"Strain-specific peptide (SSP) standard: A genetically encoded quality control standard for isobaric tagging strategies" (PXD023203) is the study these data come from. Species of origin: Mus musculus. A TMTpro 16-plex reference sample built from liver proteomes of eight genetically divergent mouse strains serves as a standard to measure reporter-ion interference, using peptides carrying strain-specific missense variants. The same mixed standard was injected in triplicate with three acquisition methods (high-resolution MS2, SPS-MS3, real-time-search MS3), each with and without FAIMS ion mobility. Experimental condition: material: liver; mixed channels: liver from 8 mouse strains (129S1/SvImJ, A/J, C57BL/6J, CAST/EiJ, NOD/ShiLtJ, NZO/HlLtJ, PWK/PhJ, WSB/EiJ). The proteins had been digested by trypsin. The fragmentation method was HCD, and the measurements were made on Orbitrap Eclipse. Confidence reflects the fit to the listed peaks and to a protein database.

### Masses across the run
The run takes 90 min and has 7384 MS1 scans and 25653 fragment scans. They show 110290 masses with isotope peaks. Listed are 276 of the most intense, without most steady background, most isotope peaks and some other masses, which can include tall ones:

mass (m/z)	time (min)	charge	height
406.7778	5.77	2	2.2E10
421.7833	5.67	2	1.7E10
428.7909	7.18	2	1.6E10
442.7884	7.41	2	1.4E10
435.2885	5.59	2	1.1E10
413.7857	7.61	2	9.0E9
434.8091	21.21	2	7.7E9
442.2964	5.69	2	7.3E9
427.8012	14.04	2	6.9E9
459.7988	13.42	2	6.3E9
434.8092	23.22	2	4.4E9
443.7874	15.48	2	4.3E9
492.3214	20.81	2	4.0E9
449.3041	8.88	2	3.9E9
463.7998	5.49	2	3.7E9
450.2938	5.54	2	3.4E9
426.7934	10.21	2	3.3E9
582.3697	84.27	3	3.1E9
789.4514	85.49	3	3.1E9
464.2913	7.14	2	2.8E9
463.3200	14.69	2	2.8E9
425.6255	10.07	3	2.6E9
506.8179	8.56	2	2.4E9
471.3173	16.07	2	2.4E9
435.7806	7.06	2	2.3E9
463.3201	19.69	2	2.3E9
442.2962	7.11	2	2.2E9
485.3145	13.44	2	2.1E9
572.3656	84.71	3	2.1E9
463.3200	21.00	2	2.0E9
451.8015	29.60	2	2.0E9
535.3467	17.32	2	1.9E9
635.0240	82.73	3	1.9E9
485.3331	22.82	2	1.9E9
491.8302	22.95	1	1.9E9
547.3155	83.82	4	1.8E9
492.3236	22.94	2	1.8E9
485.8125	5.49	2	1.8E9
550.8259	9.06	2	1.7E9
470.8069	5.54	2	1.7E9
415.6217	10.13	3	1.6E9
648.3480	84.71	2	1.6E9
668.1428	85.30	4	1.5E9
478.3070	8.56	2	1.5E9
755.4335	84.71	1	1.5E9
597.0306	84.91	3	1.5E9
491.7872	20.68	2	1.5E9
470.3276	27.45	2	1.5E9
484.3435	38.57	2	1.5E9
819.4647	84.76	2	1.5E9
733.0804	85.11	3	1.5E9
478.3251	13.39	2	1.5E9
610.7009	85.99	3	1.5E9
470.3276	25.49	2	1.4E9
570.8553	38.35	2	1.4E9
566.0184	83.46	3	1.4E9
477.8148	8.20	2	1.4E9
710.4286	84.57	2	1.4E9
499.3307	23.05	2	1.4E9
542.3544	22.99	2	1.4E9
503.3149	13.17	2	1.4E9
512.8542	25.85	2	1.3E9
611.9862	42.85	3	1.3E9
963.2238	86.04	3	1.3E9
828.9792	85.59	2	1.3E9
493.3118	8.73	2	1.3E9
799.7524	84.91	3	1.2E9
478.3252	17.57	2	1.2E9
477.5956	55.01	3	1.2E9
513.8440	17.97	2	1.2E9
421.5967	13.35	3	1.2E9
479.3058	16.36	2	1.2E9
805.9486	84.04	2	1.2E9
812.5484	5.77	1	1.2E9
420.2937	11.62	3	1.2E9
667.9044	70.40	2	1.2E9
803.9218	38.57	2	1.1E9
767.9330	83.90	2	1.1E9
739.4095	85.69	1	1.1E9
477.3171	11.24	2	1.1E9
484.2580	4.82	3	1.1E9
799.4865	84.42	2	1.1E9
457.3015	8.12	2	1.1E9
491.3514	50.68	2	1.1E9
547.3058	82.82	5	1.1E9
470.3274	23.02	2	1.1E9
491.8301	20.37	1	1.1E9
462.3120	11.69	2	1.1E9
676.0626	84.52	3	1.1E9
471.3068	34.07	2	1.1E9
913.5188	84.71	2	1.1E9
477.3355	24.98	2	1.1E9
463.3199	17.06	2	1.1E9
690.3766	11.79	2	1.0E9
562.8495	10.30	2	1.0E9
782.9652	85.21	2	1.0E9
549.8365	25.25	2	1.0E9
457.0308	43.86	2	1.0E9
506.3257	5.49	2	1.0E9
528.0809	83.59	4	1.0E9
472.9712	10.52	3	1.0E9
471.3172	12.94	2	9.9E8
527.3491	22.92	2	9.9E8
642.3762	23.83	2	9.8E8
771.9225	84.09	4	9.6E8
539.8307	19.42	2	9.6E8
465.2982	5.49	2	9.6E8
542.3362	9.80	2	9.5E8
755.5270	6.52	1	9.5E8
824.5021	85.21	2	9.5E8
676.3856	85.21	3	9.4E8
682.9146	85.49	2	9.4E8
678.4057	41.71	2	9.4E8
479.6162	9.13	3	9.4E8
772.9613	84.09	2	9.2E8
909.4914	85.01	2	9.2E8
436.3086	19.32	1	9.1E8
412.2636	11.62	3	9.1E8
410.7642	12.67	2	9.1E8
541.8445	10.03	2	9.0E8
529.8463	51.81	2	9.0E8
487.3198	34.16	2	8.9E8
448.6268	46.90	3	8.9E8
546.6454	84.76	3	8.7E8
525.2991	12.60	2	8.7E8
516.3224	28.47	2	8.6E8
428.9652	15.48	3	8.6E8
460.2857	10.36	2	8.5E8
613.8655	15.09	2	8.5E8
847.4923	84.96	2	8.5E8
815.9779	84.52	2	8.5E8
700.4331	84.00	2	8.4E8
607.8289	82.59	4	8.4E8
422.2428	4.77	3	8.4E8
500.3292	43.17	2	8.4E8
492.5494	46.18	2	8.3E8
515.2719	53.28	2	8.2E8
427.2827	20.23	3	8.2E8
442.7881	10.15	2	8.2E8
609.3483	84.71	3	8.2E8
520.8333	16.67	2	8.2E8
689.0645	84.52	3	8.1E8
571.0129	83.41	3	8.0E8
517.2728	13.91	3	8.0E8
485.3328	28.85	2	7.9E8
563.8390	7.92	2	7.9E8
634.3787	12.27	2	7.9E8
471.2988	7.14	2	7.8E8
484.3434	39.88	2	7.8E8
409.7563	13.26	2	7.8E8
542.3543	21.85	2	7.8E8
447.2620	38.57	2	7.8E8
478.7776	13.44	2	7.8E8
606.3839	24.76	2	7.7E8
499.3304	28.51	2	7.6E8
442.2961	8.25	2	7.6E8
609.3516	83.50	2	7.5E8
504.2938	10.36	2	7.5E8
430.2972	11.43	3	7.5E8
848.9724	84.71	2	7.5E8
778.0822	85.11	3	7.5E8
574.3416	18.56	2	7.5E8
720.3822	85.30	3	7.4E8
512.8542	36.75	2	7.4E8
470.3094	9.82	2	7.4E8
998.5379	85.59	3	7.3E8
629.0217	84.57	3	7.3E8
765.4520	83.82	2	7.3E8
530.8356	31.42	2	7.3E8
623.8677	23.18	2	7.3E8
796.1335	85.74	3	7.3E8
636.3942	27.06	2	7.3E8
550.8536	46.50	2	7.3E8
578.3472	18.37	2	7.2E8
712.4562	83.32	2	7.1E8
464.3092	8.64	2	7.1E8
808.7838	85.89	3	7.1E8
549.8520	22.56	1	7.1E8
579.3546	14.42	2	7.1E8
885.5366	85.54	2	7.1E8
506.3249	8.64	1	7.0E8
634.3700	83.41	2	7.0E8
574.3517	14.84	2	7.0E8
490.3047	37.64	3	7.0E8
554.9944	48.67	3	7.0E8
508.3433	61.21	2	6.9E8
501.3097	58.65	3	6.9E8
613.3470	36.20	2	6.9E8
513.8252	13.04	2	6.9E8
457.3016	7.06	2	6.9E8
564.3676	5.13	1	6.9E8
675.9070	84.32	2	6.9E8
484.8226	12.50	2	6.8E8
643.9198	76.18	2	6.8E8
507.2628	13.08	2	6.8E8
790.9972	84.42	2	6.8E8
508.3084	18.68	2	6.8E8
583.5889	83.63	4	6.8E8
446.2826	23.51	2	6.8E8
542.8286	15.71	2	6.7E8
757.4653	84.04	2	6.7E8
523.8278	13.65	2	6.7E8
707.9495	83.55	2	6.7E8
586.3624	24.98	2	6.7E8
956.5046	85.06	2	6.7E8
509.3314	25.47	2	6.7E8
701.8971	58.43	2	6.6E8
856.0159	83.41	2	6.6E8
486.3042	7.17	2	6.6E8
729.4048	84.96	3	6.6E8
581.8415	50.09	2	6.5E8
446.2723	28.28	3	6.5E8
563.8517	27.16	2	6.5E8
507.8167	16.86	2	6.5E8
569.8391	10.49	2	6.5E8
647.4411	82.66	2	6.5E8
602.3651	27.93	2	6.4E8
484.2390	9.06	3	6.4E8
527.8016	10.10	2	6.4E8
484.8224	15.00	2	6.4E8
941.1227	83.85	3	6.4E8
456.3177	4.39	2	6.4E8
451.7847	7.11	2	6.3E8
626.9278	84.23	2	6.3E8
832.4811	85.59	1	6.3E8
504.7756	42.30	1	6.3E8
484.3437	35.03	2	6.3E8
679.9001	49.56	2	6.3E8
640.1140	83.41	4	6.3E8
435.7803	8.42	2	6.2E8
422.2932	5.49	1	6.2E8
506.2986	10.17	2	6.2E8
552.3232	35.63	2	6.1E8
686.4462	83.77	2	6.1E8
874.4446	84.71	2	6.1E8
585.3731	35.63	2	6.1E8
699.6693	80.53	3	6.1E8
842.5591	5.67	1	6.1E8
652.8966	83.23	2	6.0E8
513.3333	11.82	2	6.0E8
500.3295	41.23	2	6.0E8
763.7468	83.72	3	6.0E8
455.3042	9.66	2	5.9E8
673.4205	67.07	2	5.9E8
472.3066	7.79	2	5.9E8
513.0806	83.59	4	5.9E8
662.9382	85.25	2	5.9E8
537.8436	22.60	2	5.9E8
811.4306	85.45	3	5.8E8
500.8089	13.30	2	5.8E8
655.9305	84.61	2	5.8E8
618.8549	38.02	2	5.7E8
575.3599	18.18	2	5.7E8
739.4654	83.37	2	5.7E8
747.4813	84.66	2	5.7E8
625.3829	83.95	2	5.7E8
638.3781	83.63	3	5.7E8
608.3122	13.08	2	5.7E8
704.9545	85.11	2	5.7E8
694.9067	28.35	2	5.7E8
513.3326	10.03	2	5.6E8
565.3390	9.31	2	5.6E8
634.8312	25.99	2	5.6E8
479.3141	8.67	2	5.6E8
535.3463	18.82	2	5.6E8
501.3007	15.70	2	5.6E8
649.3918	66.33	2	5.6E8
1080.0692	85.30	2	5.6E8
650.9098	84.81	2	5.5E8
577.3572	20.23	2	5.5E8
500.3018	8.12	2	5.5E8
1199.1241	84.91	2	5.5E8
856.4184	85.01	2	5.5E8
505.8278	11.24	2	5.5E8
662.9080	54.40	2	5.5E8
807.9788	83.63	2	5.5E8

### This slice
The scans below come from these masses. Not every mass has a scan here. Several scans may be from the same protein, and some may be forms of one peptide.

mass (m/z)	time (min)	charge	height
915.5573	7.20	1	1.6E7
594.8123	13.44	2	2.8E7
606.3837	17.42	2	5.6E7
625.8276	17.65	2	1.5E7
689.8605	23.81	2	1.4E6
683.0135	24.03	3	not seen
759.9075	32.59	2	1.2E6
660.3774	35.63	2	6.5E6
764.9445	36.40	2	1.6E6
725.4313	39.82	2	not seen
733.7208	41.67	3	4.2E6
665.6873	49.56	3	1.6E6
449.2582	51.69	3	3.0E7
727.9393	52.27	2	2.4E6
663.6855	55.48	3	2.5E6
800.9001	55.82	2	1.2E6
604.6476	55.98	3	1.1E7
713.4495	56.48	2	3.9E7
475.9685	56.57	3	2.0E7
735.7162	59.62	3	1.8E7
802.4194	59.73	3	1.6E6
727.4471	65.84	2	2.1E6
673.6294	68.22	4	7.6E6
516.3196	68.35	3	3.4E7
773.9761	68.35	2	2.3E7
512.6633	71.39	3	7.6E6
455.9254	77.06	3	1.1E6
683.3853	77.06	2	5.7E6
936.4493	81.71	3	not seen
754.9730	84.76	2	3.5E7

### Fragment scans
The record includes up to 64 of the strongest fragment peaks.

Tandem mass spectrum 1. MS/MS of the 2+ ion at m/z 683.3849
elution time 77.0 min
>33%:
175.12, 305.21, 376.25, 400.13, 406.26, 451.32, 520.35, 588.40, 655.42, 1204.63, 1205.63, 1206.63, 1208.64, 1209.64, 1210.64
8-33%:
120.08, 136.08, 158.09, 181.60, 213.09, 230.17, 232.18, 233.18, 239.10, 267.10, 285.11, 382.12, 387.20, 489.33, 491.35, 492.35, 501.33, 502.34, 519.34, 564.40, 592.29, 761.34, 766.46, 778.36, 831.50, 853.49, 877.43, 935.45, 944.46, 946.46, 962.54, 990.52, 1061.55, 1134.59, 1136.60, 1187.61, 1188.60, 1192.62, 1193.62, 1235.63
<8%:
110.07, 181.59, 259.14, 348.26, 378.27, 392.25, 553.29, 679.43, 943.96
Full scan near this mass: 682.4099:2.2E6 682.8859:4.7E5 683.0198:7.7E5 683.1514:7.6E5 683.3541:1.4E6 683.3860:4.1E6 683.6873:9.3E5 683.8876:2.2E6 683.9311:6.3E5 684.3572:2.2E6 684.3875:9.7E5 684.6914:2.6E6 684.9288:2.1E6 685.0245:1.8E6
Assignment: (+304.21)-AIVWGMQTR, almost certain, 99%
Annotated peaks:
y(1)-NH3	158.09
y(1)	175.12
y(2)-NH3	259.14
intact tag	305.21
a(1)	348.26
b(1)	376.25
y(3)-NH3	387.20
b(2)	489.33
b(3)	588.40
y(5)	592.29
y(6)-NH3	761.34
y(6)	778.36
b(5)	831.50
y(7)	877.43
b(6)	962.54
y(8)	990.52

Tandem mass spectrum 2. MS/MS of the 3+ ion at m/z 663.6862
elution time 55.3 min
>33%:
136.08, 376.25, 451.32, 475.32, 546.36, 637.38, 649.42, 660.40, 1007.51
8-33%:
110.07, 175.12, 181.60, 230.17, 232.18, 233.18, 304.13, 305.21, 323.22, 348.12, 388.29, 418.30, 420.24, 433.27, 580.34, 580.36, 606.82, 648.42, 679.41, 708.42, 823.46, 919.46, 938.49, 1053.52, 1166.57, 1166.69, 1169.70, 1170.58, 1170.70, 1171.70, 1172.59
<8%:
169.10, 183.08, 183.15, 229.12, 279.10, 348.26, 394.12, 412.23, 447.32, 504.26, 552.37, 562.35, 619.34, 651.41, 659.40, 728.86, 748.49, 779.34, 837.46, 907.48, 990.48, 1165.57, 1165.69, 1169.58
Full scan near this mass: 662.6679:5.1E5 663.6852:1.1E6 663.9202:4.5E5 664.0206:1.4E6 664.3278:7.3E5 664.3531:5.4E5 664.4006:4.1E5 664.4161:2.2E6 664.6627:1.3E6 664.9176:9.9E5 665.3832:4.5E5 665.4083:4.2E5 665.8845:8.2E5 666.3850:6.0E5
Assignment: (+304.21)-AVANYDS(+27.99)VEAGEK(+304.21), highly likely, 90%
Annotated peaks:
immonium Y	136.08
VE internal	229.12
YD internal	279.10
intact tag	305.21
a(1)	348.26
b(1)	376.25
YDS(+27.99) internal	394.12
a(2)	447.32
y(1)	451.32
b(2)	475.32
b(3)	546.36
y(2)-H2O	562.35
y(2)	580.36
y(3)	637.38
b(4)	660.40
y(4)	708.42
b(5)	823.46
y(5)	837.46
b(6)	938.49
b(7)	1053.52

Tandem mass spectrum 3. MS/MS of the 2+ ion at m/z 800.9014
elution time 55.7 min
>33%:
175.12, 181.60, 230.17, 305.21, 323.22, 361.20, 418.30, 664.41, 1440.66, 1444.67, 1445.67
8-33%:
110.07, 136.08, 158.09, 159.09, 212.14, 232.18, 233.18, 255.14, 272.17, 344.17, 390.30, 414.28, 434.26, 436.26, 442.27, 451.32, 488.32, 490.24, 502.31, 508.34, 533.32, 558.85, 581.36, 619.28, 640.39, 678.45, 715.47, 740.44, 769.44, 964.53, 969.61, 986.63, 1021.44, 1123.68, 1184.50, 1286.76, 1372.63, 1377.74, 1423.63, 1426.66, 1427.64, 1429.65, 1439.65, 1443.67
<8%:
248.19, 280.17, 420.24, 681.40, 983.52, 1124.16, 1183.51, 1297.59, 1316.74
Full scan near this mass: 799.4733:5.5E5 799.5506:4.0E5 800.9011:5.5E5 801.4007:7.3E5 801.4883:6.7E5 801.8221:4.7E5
Assignment: (+304.21)-LYGTNEEEWR, almost certain, 99%
Annotated peaks:
immonium Y	136.08
y(1)-NH3	158.09
immonium W	159.09
y(1)	175.12
intact tag	305.21
y(2)-NH3	344.17
y(2)	361.20
a(1)	390.30
b(1)	418.30
y(3)	490.24
b(2)	581.36
y(4)	619.28
y(9)	1183.51

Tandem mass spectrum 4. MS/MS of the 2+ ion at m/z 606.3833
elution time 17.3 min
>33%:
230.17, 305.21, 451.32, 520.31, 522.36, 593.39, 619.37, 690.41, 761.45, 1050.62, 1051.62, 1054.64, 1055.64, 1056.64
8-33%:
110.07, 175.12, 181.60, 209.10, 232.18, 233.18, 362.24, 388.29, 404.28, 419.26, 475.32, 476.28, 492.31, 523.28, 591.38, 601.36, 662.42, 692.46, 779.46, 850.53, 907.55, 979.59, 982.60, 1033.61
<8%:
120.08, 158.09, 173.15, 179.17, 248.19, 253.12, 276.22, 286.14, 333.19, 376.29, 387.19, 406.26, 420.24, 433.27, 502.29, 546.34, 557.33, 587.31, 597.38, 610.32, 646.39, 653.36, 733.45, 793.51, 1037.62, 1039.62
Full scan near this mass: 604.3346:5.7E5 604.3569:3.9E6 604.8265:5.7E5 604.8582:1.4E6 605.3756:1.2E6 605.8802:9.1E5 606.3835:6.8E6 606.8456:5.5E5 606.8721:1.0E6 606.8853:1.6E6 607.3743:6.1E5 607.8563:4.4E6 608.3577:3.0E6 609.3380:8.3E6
Assignment: (+304.21)-GGTVAAK(+304.21), almost certain, 99%
Annotated peaks:
intact tag	305.21
b(1)	362.24
b(2)	419.26
y(1)	451.32
a(3)	492.31
b(3)-H2O	502.29
b(3)	520.31
y(2)	522.36
a(4)	591.38
y(3)	593.39
p-H2O 2+	597.38
b(4)-H2O	601.36
b(4)	619.37
a(5)	662.42
b(5)	690.41
y(4)	692.46
a(6)	733.45
b(6)	761.45
y(5)	793.51
y(6)	850.53

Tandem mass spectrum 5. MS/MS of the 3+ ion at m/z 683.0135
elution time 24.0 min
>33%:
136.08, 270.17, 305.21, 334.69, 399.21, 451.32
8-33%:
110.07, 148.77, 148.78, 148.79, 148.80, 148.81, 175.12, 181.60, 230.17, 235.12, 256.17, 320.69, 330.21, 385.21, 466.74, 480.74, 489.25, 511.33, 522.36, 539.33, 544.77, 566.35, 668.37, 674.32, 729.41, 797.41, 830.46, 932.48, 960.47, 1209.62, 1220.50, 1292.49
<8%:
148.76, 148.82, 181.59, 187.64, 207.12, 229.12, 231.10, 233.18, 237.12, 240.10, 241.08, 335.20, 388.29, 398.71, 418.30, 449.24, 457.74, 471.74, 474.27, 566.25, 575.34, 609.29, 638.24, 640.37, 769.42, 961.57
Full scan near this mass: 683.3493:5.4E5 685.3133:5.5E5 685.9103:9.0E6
Assignment: (+304.21)-PHEEYQETYDK(+304.21), almost certain, 99%
Annotated peaks:
immonium H	110.07
immonium Y	136.08
ET internal	231.10
b(2) 2+	270.17
intact tag	305.21
b(3) 2+	334.69
b(4) 2+	399.21
y(1)	451.32
b(5)-H2O 2+	471.74
b(5) 2+	480.74
a(2)	511.33
b(2)	539.33
b(6) 2+	544.77
y(2)	566.35
b(7) 2+	609.29
a(3)	640.37
b(3)	668.37
y(3)	729.41
a(4)	769.42
b(4)	797.41
y(4)	830.46
a(5)	932.48
b(5)	960.47

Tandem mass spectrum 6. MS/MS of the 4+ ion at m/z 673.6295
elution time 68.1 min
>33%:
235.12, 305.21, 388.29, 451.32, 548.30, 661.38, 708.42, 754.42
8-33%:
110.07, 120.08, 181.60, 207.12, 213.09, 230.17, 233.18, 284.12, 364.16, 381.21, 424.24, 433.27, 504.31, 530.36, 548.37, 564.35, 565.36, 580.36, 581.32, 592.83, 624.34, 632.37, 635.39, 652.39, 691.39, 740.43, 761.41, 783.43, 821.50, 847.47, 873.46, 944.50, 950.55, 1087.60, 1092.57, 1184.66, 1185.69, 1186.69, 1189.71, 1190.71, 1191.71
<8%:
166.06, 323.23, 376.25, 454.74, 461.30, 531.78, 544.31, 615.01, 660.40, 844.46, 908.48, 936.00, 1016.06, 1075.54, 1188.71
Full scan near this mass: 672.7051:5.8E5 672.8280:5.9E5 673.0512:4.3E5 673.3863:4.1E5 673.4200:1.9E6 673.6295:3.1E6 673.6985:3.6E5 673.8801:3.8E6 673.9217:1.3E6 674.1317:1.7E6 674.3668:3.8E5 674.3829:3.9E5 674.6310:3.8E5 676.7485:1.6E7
Assignment: (+304.21)-QDLPDAMK(+304.21)PHEIQEK(+304.21), almost certain, 99%
Annotated peaks:
immonium H	110.07
PH-CO internal	207.12
PD internal	213.09
PH internal	235.12
PDA internal	284.12
intact tag	305.21
PHE internal	364.16
b(1)	433.27
y(1)	451.32
K(+304.21)P internal	530.36
y(6) 2+	544.31
b(2)	548.30
MK(+304.21) internal	564.35
y(2)	580.36
b(10) 3+	581.32
y(7) 2+	592.83
b(11) 3+	624.34
AMK(+304.21) internal	635.39
b(3)	661.38
y(3)-NH3	691.39
y(3)	708.42
b(4)-H2O	740.43
b(8) 2+	754.42
y(4)	821.50
PDAMK(+304.21) internal	847.47
b(5)	873.46
b(11) 2+	936.00
b(6)	944.50
y(5)	950.55
y(12) 2+	1016.06
b(7)	1075.54
y(6)	1087.60
y(7)	1184.66

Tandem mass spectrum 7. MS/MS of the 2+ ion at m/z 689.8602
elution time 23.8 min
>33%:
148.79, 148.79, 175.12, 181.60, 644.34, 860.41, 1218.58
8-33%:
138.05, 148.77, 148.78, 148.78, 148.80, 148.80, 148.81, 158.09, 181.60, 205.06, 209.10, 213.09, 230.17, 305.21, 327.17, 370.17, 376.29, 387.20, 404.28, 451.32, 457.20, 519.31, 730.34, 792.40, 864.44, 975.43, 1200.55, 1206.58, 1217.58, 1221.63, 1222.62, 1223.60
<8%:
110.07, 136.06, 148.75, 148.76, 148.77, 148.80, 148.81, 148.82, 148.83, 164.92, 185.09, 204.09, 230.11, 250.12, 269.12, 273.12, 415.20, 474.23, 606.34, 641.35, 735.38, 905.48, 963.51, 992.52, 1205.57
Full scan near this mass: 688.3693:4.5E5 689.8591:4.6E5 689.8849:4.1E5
Assignment: (+304.21)-VDSEGISPN(+0.98)R, almost certain, 99%
Annotated peaks:
y(1)-NH3	158.09
y(1)	175.12
y(2)-NH3	273.12
intact tag	305.21
y(3)-NH3	370.17
a(1)	376.29
y(3)	387.20
b(1)	404.28
y(4)-NH3	457.20
y(4)	474.23
b(2)	519.31
b(3)	606.34
y(6)	644.34
b(4)	735.38
b(5)	792.40
y(8)	860.41
b(6)	905.48
y(9)	975.43
b(7)	992.52

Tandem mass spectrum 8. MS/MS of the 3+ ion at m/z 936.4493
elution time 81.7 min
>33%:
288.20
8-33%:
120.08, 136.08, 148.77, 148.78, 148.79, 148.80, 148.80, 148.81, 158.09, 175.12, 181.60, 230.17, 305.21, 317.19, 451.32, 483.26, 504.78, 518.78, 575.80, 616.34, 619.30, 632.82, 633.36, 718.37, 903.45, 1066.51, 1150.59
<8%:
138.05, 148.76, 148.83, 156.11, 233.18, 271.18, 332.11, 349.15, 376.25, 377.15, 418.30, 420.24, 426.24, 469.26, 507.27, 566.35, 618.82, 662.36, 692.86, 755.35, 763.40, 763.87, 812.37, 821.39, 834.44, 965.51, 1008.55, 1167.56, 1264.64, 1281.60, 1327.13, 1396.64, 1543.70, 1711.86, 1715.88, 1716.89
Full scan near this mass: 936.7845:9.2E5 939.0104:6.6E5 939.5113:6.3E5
Assignment: (+304.21)-RGDFANANNFDNTYGQVSEDLR, almost certain, 99%
Annotated peaks:
immonium F	120.08
immonium Y	136.08
y(1)-NH3	158.09
y(1)	175.12
y(2)-NH3	271.18
y(2)	288.20
intact tag	305.21
b(3) 2+	317.19
SED internal	332.11
YGQ internal	349.15
NFD internal	377.15
b(5) 2+	426.24
b(6) 2+	483.26
b(7) 2+	518.78
b(8) 2+	575.80
b(3)-NH3	616.34
y(5)	619.30
b(9) 2+	632.82
b(3)	633.36
y(6)	718.37
b(11)-NH3 2+	755.35
b(4)-NH3	763.40
b(11) 2+	763.87
b(12)-NH3 2+	812.37
b(5)-NH3	834.44
y(8)	903.45
b(6)	965.51
y(9)	1066.51
b(8)	1150.59
y(10)	1167.56
b(9)	1264.64
y(11)	1281.60
y(12)	1396.64
y(13)	1543.70

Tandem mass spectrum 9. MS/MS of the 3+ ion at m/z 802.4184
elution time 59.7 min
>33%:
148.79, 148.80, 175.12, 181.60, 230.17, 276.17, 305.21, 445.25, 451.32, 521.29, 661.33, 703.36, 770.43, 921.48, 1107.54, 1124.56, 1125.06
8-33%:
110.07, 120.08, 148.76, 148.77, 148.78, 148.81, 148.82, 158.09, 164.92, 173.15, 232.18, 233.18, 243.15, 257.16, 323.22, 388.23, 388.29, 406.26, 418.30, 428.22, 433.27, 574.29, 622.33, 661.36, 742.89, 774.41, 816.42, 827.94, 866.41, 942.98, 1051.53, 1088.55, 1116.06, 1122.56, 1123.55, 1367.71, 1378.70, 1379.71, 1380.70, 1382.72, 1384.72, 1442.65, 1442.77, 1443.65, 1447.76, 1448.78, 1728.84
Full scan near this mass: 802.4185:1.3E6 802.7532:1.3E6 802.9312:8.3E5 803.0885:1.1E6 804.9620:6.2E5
Assignment: (+304.21)-TDTEDK(+304.21)GEFLSEGGGVR, almost certain, 99%
Annotated peaks:
immonium F	120.08
y(1)-NH3	158.09
y(1)	175.12
y(2)-NH3	257.16
intact tag	305.21
y(4)	388.23
b(1)	406.26
y(5)-NH3	428.22
y(5)	445.25
b(2)	521.29
y(6)	574.29
b(3)	622.33
y(7)	661.33
b(8) 2+	742.89
y(12) 2+	770.43
y(8)	774.41
b(9) 2+	816.42
y(13) 2+	827.94
b(5)	866.41
y(9)	921.48
y(15) 2+	942.98
y(11)	1107.54

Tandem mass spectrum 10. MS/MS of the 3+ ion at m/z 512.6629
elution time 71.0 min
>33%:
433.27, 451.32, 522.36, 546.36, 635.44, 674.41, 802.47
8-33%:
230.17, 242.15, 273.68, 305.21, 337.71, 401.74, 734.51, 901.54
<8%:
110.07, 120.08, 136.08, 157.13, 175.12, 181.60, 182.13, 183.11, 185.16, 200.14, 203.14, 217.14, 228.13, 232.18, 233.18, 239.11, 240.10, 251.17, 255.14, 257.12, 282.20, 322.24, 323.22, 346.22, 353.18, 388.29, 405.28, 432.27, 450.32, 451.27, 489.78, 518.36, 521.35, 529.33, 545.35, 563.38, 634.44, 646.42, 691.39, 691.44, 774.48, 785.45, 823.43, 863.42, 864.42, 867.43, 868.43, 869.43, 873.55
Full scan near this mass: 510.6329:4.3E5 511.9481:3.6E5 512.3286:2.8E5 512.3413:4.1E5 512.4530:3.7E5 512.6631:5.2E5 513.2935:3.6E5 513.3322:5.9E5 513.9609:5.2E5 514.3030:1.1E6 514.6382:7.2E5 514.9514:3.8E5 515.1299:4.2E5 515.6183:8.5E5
Assignment: (+304.21)-QLQQVIAK(+304.21), almost certain, 99%
Annotated peaks:
QV-CO internal	200.14
QV internal	228.13
LQ internal	242.15
QQ internal	257.12
intact tag	305.21
a(1)	405.28
b(1)	433.27
y(1)	451.32
a(2)	518.36
y(2)	522.36
b(2)-NH3	529.33
b(2)	546.36
y(3)	635.44
a(3)	646.42
b(3)	674.41
y(4)	734.51
a(4)	774.48
b(4)-NH3	785.45
b(4)	802.47
a(5)	873.55
b(5)	901.54

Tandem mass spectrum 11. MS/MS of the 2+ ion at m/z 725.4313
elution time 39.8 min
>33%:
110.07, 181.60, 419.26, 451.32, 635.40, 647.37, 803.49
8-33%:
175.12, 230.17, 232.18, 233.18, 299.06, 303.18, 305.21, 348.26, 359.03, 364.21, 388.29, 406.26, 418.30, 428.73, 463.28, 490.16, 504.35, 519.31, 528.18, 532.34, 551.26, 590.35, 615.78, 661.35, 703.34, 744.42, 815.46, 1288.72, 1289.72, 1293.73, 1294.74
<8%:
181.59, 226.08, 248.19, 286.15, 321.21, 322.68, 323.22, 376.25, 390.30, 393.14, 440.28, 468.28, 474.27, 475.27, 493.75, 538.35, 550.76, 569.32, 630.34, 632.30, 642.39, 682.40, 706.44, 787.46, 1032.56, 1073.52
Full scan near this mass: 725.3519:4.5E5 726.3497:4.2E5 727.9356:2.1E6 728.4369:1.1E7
Assignment: (+304.21)-NLDPAPSK(+304.21), almost certain, 99%
Annotated peaks:
intact tag	305.21
b(1)	419.26
y(1)	451.32
a(2)	504.35
b(2)	532.34
y(2)	538.35
b(3)-NH3	630.34
y(3)	635.40
b(3)	647.37
y(4)	706.44
b(4)	744.42
a(5)	787.46
y(5)	803.49
b(5)	815.46

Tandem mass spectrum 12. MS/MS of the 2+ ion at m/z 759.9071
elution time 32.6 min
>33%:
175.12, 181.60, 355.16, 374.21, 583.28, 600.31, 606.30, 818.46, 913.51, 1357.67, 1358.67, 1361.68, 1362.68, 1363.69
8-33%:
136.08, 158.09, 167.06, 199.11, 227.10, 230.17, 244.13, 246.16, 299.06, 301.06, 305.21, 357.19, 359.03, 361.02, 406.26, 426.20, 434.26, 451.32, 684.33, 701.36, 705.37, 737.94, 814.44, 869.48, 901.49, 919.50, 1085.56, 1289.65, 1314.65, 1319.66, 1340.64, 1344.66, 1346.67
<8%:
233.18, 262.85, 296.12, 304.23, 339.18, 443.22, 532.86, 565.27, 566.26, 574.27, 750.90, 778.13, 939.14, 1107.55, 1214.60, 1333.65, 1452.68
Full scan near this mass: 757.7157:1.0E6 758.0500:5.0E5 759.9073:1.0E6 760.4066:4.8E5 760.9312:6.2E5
Assignment: (+304.21)-EGDVLTPEQAR, almost certain, 99%
Annotated peaks:
y(1)-NH3	158.09
y(1)	175.12
TP internal	199.11
PE internal	227.10
y(2)	246.16
intact tag	305.21
PEQ internal	355.16
y(3)-NH3	357.19
y(3)	374.21
a(1)	406.26
PEQA internal	426.20
b(1)	434.26
y(5)-NH3	583.28
y(5)	600.31
b(3)	606.30
y(6)-NH3	684.33
y(6)	701.36
b(4)	705.37
p-H2O 2+	750.90
y(7)	814.44
b(5)	818.46
b(6)-H2O	901.49
y(8)	913.51
b(6)	919.50
y(10)	1085.56

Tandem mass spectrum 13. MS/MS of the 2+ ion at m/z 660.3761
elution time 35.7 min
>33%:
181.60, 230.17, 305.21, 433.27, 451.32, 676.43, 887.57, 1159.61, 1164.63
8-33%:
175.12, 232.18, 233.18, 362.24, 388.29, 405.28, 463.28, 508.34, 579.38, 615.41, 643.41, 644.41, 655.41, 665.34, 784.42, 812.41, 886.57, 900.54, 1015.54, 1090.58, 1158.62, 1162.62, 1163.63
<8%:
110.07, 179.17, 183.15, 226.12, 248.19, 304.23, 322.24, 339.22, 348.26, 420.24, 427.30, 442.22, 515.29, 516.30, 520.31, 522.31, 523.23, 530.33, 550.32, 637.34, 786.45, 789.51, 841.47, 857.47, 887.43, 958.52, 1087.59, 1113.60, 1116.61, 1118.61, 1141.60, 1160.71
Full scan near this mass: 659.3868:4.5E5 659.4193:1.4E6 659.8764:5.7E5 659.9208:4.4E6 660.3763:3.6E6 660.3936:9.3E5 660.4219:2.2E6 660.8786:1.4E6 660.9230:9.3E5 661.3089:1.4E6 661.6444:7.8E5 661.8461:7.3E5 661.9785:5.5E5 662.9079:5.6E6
Assignment: (+304.21)-GTSS(+27.99)FGK(+304.21), highly likely, 85%
Annotated peaks:
intact tag	305.21
b(1)	362.24
y(1)	451.32
b(2)	463.28
y(2)	508.34
b(3)	550.32
a(4)	637.34
y(3)	655.41
b(4)	665.34
a(5)	784.42
b(5)	812.41
y(5)	857.47
y(6)	958.52

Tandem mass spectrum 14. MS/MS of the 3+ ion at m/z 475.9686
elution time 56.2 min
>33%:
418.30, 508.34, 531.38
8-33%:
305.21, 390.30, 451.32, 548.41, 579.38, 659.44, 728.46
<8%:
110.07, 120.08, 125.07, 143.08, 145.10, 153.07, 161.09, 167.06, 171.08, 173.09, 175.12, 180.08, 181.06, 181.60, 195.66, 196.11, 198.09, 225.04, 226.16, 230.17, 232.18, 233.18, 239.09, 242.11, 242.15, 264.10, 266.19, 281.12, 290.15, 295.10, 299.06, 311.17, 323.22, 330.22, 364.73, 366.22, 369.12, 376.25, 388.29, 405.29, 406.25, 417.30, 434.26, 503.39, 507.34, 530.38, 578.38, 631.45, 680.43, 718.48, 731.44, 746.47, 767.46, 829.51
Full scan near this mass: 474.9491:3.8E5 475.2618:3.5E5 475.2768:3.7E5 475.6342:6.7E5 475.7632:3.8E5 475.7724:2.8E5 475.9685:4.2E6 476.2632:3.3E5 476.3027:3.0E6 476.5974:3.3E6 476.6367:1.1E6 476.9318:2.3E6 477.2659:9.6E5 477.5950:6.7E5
Assignment: (+304.21)-ILQSTAGK(+304.21), almost certain, 99%
Annotated peaks:
TA-CO internal	145.10
TA internal	173.09
y(1) 2+	226.16
LQ internal	242.15
intact tag	305.21
a(1)	390.30
b(1)	418.30
y(1)	451.32
a(2)	503.39
y(2)	508.34
b(2)	531.38
y(3)	579.38
a(3)	631.45
b(3)	659.44
y(4)	680.43
a(4)	718.48
b(4)-H2O	728.46
b(4)	746.47
y(5)	767.46
b(5)-H2O	829.51

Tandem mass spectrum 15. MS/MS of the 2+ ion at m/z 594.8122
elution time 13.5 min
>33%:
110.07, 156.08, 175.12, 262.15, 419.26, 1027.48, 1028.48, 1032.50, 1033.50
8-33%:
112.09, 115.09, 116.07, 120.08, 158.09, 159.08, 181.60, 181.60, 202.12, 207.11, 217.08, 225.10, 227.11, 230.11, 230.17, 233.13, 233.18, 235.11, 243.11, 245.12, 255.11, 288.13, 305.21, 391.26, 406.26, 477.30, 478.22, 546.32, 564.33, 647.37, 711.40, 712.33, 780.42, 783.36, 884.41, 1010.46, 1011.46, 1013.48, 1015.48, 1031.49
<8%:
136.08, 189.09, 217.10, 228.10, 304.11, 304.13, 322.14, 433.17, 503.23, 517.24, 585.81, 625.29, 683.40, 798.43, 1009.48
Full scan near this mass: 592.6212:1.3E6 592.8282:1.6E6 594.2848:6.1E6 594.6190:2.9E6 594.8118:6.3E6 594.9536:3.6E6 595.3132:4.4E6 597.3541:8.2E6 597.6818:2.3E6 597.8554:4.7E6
Assignment: (+304.21)-TASFSESR, almost certain, 99%
Annotated peaks:
immonium R-NH3	112.09
immonium F	120.08
y(1)-NH3	158.09
y(1)	175.12
y(2)-NH3	245.12
y(2)	262.15
SES internal	304.11
SFS-H2O internal	304.13
intact tag	305.21
SFS internal	322.14
b(1)	406.26
b(2)	477.30
y(4)	478.22
b(3)-H2O	546.32
b(3)	564.33
p-H2O 2+	585.81
y(5)	625.29
a(4)	683.40
b(4)	711.40
y(6)	712.33
b(5)-H2O	780.42
y(7)	783.36
b(5)	798.43

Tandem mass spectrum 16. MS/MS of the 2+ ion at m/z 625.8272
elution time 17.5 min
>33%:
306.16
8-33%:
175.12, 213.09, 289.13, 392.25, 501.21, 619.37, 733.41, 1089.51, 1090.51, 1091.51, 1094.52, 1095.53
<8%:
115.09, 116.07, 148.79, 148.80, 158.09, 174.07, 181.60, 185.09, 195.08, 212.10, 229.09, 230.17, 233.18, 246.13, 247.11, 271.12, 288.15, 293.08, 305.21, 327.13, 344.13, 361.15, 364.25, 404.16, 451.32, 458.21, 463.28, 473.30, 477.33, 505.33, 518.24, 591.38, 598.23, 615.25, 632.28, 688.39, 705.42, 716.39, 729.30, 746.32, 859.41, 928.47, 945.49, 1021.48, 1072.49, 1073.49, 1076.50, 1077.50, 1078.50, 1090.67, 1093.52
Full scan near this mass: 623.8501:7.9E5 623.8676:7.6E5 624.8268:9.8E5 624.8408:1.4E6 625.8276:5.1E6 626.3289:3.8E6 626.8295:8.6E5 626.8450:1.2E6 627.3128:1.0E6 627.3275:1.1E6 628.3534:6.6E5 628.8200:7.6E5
Assignment: (+304.21)-SINNPDMR, almost certain, 99%
Annotated peaks:
y(1)-NH3	158.09
y(1)	175.12
PD-CO internal	185.09
NP internal	212.10
PD internal	213.09
NN internal	229.09
y(2)-H2O	288.15
y(2)-NH3	289.13
intact tag	305.21
y(2)	306.16
NPD internal	327.13
PDM internal	344.13
a(1)	364.25
b(1)	392.25
y(3)-NH3	404.16
a(2)	477.33
y(4)-NH3	501.21
b(2)	505.33
y(4)	518.24
a(3)	591.38
y(5)-NH3	615.25
b(3)	619.37
y(5)	632.28
a(4)	705.42
b(4)-NH3	716.39
y(6)-NH3	729.30
b(4)	733.41
y(6)	746.32
y(7)	859.41
b(6)-NH3	928.47
b(6)	945.49

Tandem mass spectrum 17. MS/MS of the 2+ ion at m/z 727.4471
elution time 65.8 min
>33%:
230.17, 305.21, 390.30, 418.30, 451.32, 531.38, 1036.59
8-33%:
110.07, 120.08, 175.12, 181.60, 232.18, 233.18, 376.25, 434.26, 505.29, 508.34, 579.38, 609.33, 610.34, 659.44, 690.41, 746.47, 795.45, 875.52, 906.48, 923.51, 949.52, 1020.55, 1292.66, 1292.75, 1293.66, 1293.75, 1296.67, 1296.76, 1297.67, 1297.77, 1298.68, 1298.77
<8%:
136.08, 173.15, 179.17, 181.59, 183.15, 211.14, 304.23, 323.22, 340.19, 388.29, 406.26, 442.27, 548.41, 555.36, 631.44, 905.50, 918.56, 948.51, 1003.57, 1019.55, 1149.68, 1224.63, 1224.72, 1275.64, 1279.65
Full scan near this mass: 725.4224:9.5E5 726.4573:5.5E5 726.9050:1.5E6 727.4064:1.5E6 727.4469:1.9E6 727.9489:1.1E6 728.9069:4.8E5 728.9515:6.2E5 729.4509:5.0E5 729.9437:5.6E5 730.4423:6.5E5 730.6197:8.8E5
Against scan 14, the neutral mass is about 28.00 Da heavier. The peaks in common include that scan's b(1), b(2), b(3), b(4), y(1), y(2) and y(3). Shifted by that mass: that scan's y(5) to 795.45.
Assignment: (+304.21)-ILQST(+27.99)AGK(+304.21), highly likely, 85%
Annotated peaks:
intact tag	305.21
a(1)	390.30
b(1)	418.30
y(1)	451.32
y(2)	508.34
b(2)	531.38
y(3)	579.38
a(3)	631.44
b(3)	659.44
y(4)-H2O	690.41
b(4)	746.47
y(5)	795.45
b(5)	875.52
y(6)-H2O	905.50
y(6)-NH3	906.48
y(6)	923.51
b(7)	1003.57
y(7)	1036.59

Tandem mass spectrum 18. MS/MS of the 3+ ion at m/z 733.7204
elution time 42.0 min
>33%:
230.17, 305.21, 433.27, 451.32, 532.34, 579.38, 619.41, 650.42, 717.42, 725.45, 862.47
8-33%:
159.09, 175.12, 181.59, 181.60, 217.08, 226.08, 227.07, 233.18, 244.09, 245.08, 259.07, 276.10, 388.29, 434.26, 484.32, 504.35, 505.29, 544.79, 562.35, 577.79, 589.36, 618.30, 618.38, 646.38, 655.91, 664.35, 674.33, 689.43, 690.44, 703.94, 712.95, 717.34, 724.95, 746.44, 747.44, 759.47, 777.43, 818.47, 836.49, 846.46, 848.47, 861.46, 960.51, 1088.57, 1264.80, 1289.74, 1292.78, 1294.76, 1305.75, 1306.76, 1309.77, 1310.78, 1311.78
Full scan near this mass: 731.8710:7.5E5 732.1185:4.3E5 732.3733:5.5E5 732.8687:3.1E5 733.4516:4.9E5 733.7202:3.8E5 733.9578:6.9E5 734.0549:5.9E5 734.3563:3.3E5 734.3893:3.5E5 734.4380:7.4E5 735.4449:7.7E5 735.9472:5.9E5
Assignment: (+304.21)-QVGQENQM(+15.99)QWAQK(+304.21), almost certain, 99%
Annotated peaks:
immonium W	159.09
intact tag	305.21
b(1)	433.27
y(1)	451.32
a(2)	504.35
b(2)	532.34
y(2)-NH3	562.35
y(2)	579.38
b(3)	589.36
y(3)	650.42
a(4)	689.43
b(4)	717.42
a(5)	818.47
y(4)	836.49
b(5)	846.46
b(6)	960.51
b(7)	1088.57
Probably co-isolated: (+304.21)-ETELAPAK(+304.21) (2+), giving y(3) 619.41, b(3) 664.35, y(4) 690.44, b(4) 777.43, b(5) 848.47

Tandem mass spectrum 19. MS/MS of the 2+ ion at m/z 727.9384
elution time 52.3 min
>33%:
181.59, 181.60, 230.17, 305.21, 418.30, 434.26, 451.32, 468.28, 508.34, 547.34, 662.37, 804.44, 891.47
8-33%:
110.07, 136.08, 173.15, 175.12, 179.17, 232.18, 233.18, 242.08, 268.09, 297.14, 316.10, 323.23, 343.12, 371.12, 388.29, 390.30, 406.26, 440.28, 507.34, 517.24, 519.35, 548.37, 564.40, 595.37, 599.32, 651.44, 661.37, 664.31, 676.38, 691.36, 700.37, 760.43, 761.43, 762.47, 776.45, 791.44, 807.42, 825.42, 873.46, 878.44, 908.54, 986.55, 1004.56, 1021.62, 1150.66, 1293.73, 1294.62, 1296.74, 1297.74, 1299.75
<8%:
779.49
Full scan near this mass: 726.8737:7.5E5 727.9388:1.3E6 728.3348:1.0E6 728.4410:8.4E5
Assignment: (+304.21)-ELEQSIK(+304.21), almost certain, 99%
Annotated peaks:
intact tag	305.21
a(1)	406.26
b(1)	434.26
y(1)	451.32
a(2)	519.35
b(2)	547.34
y(2)	564.40
y(3)	651.44
b(3)	676.38
y(4)-NH3	762.47
a(4)	776.45
y(4)	779.49
b(4)	804.44
b(5)-H2O	873.46
b(5)	891.47
y(5)	908.54
b(6)-H2O	986.55
b(6)	1004.56
y(6)	1021.62

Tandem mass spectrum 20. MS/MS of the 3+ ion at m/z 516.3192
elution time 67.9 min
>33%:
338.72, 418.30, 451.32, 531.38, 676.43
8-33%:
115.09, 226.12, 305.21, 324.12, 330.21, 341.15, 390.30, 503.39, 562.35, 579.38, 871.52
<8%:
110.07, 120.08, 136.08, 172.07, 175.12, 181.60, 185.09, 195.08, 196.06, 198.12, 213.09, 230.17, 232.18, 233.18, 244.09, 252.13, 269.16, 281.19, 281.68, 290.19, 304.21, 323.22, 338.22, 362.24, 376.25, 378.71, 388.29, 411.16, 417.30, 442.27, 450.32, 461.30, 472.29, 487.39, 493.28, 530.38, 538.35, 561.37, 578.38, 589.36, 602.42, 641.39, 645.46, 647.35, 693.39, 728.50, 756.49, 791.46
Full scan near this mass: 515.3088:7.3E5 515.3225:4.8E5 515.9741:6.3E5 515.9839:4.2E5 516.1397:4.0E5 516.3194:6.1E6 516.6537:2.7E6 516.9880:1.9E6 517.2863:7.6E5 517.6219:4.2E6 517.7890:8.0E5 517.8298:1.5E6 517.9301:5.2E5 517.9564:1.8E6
Assignment: (+304.21)-LLPQDPQK(+304.21), almost certain, 99%
Annotated peaks:
DP-CO internal	185.09
PQ-CO internal	198.12
DP internal	213.09
PQ internal	226.12
QD internal	244.09
y(2)-NH3 2+	281.68
y(2) 2+	290.19
intact tag	305.21
y(3)-NH3 2+	330.21
y(3) 2+	338.72
PQD internal	341.15
a(1)	390.30
b(1)	418.30
y(1)	451.32
a(2)	503.39
b(2)	531.38
y(2)-H2O	561.37
y(2)-NH3	562.35
y(2)	579.38
y(3)	676.43
a(4)	728.50
b(4)	756.49
y(4)	791.46
b(5)	871.52

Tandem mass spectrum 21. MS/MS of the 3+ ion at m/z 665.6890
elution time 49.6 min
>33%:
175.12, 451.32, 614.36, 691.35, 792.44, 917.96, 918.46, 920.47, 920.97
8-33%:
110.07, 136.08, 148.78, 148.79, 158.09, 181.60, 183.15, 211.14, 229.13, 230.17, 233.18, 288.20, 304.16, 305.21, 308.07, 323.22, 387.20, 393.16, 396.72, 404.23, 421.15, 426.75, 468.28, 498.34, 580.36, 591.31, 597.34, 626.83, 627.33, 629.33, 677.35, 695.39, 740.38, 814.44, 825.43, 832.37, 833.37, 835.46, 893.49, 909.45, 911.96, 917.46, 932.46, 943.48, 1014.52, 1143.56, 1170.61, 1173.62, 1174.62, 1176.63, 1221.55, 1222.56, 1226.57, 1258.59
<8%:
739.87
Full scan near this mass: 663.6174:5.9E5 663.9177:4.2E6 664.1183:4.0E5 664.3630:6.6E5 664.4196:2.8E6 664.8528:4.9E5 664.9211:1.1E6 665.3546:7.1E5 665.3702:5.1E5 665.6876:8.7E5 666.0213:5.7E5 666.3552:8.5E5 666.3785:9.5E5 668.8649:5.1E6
Assignment: (+304.21)-YLRDEAEAEPLGTAR, almost certain, 99%
Annotated peaks:
immonium Y	136.08
y(1)-NH3	158.09
y(1)	175.12
y(2)-NH3	229.13
intact tag	305.21
y(4)-NH3	387.20
y(4)	404.23
b(4) 2+	426.75
b(1)	468.28
b(7) 2+	591.31
y(6)-NH3	597.34
y(6)	614.36
b(8) 2+	626.83
b(8) 2+ M+1	627.33
b(9) 2+	691.35
b(10) 2+	739.87
b(10) 2+ M+1	740.38
y(8)	814.44
b(4)-NH3	835.46
y(9)	943.48
y(10)	1014.52
y(11)	1143.56
y(12)	1258.59

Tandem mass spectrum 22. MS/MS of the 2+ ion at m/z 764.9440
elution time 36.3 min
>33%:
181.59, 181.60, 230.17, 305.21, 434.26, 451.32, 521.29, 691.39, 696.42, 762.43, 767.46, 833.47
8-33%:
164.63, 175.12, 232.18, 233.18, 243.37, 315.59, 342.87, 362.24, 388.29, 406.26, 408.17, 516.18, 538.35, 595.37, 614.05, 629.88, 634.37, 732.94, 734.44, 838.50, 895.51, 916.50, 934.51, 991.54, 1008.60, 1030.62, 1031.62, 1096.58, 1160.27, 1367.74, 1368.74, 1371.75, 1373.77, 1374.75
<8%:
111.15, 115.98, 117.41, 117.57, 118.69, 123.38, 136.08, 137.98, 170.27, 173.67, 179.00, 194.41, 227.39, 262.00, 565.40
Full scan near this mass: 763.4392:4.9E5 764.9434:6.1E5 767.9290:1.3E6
Assignment: (+304.21)-TDLGAATGSK(+304.21), almost certain, 99%
Annotated peaks:
intact tag	305.21
b(1)	406.26
y(1)	451.32
b(2)	521.29
y(2)	538.35
y(3)	595.37
b(3)	634.37
b(4)	691.39
y(4)	696.42
a(5)	734.44
b(5)	762.43
y(5)	767.46
b(6)	833.47
y(6)	838.50
y(7)	895.51
b(7)-H2O	916.50
b(7)	934.51
b(8)	991.54
y(8)	1008.60

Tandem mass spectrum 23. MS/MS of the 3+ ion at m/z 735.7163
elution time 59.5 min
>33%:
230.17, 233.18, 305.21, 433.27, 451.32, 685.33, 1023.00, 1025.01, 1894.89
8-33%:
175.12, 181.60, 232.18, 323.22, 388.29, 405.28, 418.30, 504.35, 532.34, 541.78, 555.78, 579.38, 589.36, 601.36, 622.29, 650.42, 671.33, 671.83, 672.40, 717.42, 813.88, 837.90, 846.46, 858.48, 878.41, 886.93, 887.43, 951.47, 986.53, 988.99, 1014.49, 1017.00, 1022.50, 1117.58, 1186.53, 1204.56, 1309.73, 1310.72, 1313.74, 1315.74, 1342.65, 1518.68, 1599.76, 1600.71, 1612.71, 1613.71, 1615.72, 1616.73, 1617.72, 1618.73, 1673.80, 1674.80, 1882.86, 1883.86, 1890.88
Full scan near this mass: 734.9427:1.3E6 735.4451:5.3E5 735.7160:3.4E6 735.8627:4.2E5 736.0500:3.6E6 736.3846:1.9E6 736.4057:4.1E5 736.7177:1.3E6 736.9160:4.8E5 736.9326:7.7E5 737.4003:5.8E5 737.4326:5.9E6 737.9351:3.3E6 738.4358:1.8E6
Assignment: unassigned

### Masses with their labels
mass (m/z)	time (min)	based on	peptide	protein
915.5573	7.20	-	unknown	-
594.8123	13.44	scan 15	(+304.21)-TASFSESR	Acly
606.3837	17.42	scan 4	(+304.21)-GGTVAAK(+304.21)	Hsd17b4
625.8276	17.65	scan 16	(+304.21)-SINNPDMR	Acly
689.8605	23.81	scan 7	(+304.21)-VDSEGISPN(+0.98)R	Hsd17b4
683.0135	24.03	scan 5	(+304.21)-PHEEYQETYDK(+304.21)	Nhp2
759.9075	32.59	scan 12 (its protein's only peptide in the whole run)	(+304.21)-EGDVLTPEQAR	Mrto4 (rests on one peptide)
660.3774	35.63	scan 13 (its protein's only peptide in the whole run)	(+304.21)-GTSS(+27.99)FGK(+304.21)	Rpl37 (rests on one peptide)
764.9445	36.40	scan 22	(+304.21)-TDLGAATGSK(+304.21)	Nhp2
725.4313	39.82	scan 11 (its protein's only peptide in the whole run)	(+304.21)-NLDPAPSK(+304.21)	Slc37a4 (rests on one peptide)
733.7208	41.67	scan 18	(+304.21)-QVGQENQM(+15.99)QWAQK(+304.21)	Gstz1
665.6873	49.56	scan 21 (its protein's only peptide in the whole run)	(+304.21)-YLRDEAEAEPLGTAR	Dhrsx (rests on one peptide)
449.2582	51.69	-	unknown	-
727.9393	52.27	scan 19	(+304.21)-ELEQSIK(+304.21)	Pacsin2
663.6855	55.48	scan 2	(+304.21)-AVANYDS(+27.99)VEAGEK(+304.21)	Hsd17b4
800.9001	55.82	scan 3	(+304.21)-LYGTNEEEWR	Ctsl
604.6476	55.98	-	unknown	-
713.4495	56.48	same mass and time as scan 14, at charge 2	(+304.21)-ILQSTAGK(+304.21)	Gstz1
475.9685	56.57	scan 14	(+304.21)-ILQSTAGK(+304.21)	Gstz1
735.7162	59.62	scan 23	unknown	-
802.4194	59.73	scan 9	(+304.21)-TDTEDK(+304.21)GEFLSEGGGVR	Fga
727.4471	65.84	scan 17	(+304.21)-ILQST(+27.99)AGK(+304.21)	Gstz1
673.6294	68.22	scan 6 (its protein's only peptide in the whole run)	(+304.21)-QDLPDAMK(+304.21)PHEIQEK(+304.21)	Arf6 (rests on one peptide)
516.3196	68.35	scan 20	(+304.21)-LLPQDPQK(+304.21)	Gstz1
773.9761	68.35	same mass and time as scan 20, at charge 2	(+304.21)-LLPQDPQK(+304.21)	Gstz1
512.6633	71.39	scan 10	(+304.21)-QLQQVIAK(+304.21)	Fga
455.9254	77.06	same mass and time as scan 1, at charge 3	(+304.21)-AIVWGMQTR	Acly
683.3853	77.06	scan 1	(+304.21)-AIVWGMQTR	Acly
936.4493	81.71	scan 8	(+304.21)-RGDFANANNFDNTYGQVSEDLR	Fga
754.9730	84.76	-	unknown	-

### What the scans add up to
- Scans 1, 15 and 16: 3 peptides of ATP-citrate synthase (Acly, Q91V92). These scans cover residues 453-460, 489-497 and 969-976 of its 1091 residues.
- Scans 2, 4 and 7: 3 peptides of Peroxisomal multifunctional enzyme type 2 (Hsd17b4, P51660). These scans cover residues 69-81, 302-311 and 656-662 of its 735 residues.
- Scans 5 and 22: 2 peptides of H/ACA ribonucleoprotein complex subunit 2 (Nhp2, Q9CRB2). These scans cover residues 112-121 and 131-141 of its 153 residues.
- Scans 8, 9 and 10: 3 peptides of Fibrinogen alpha chain (Fga, E9PV24). These scans cover residues 20-36, 115-136 and 204-211 of its 789 residues.
- Scans 14, 17, 18 and 20: 3 peptides of Maleylacetoacetate isomerase (Gstz1, Q9WVL0). These scans cover residues 88-95, 121-133 and 145-152 of its 216 residues.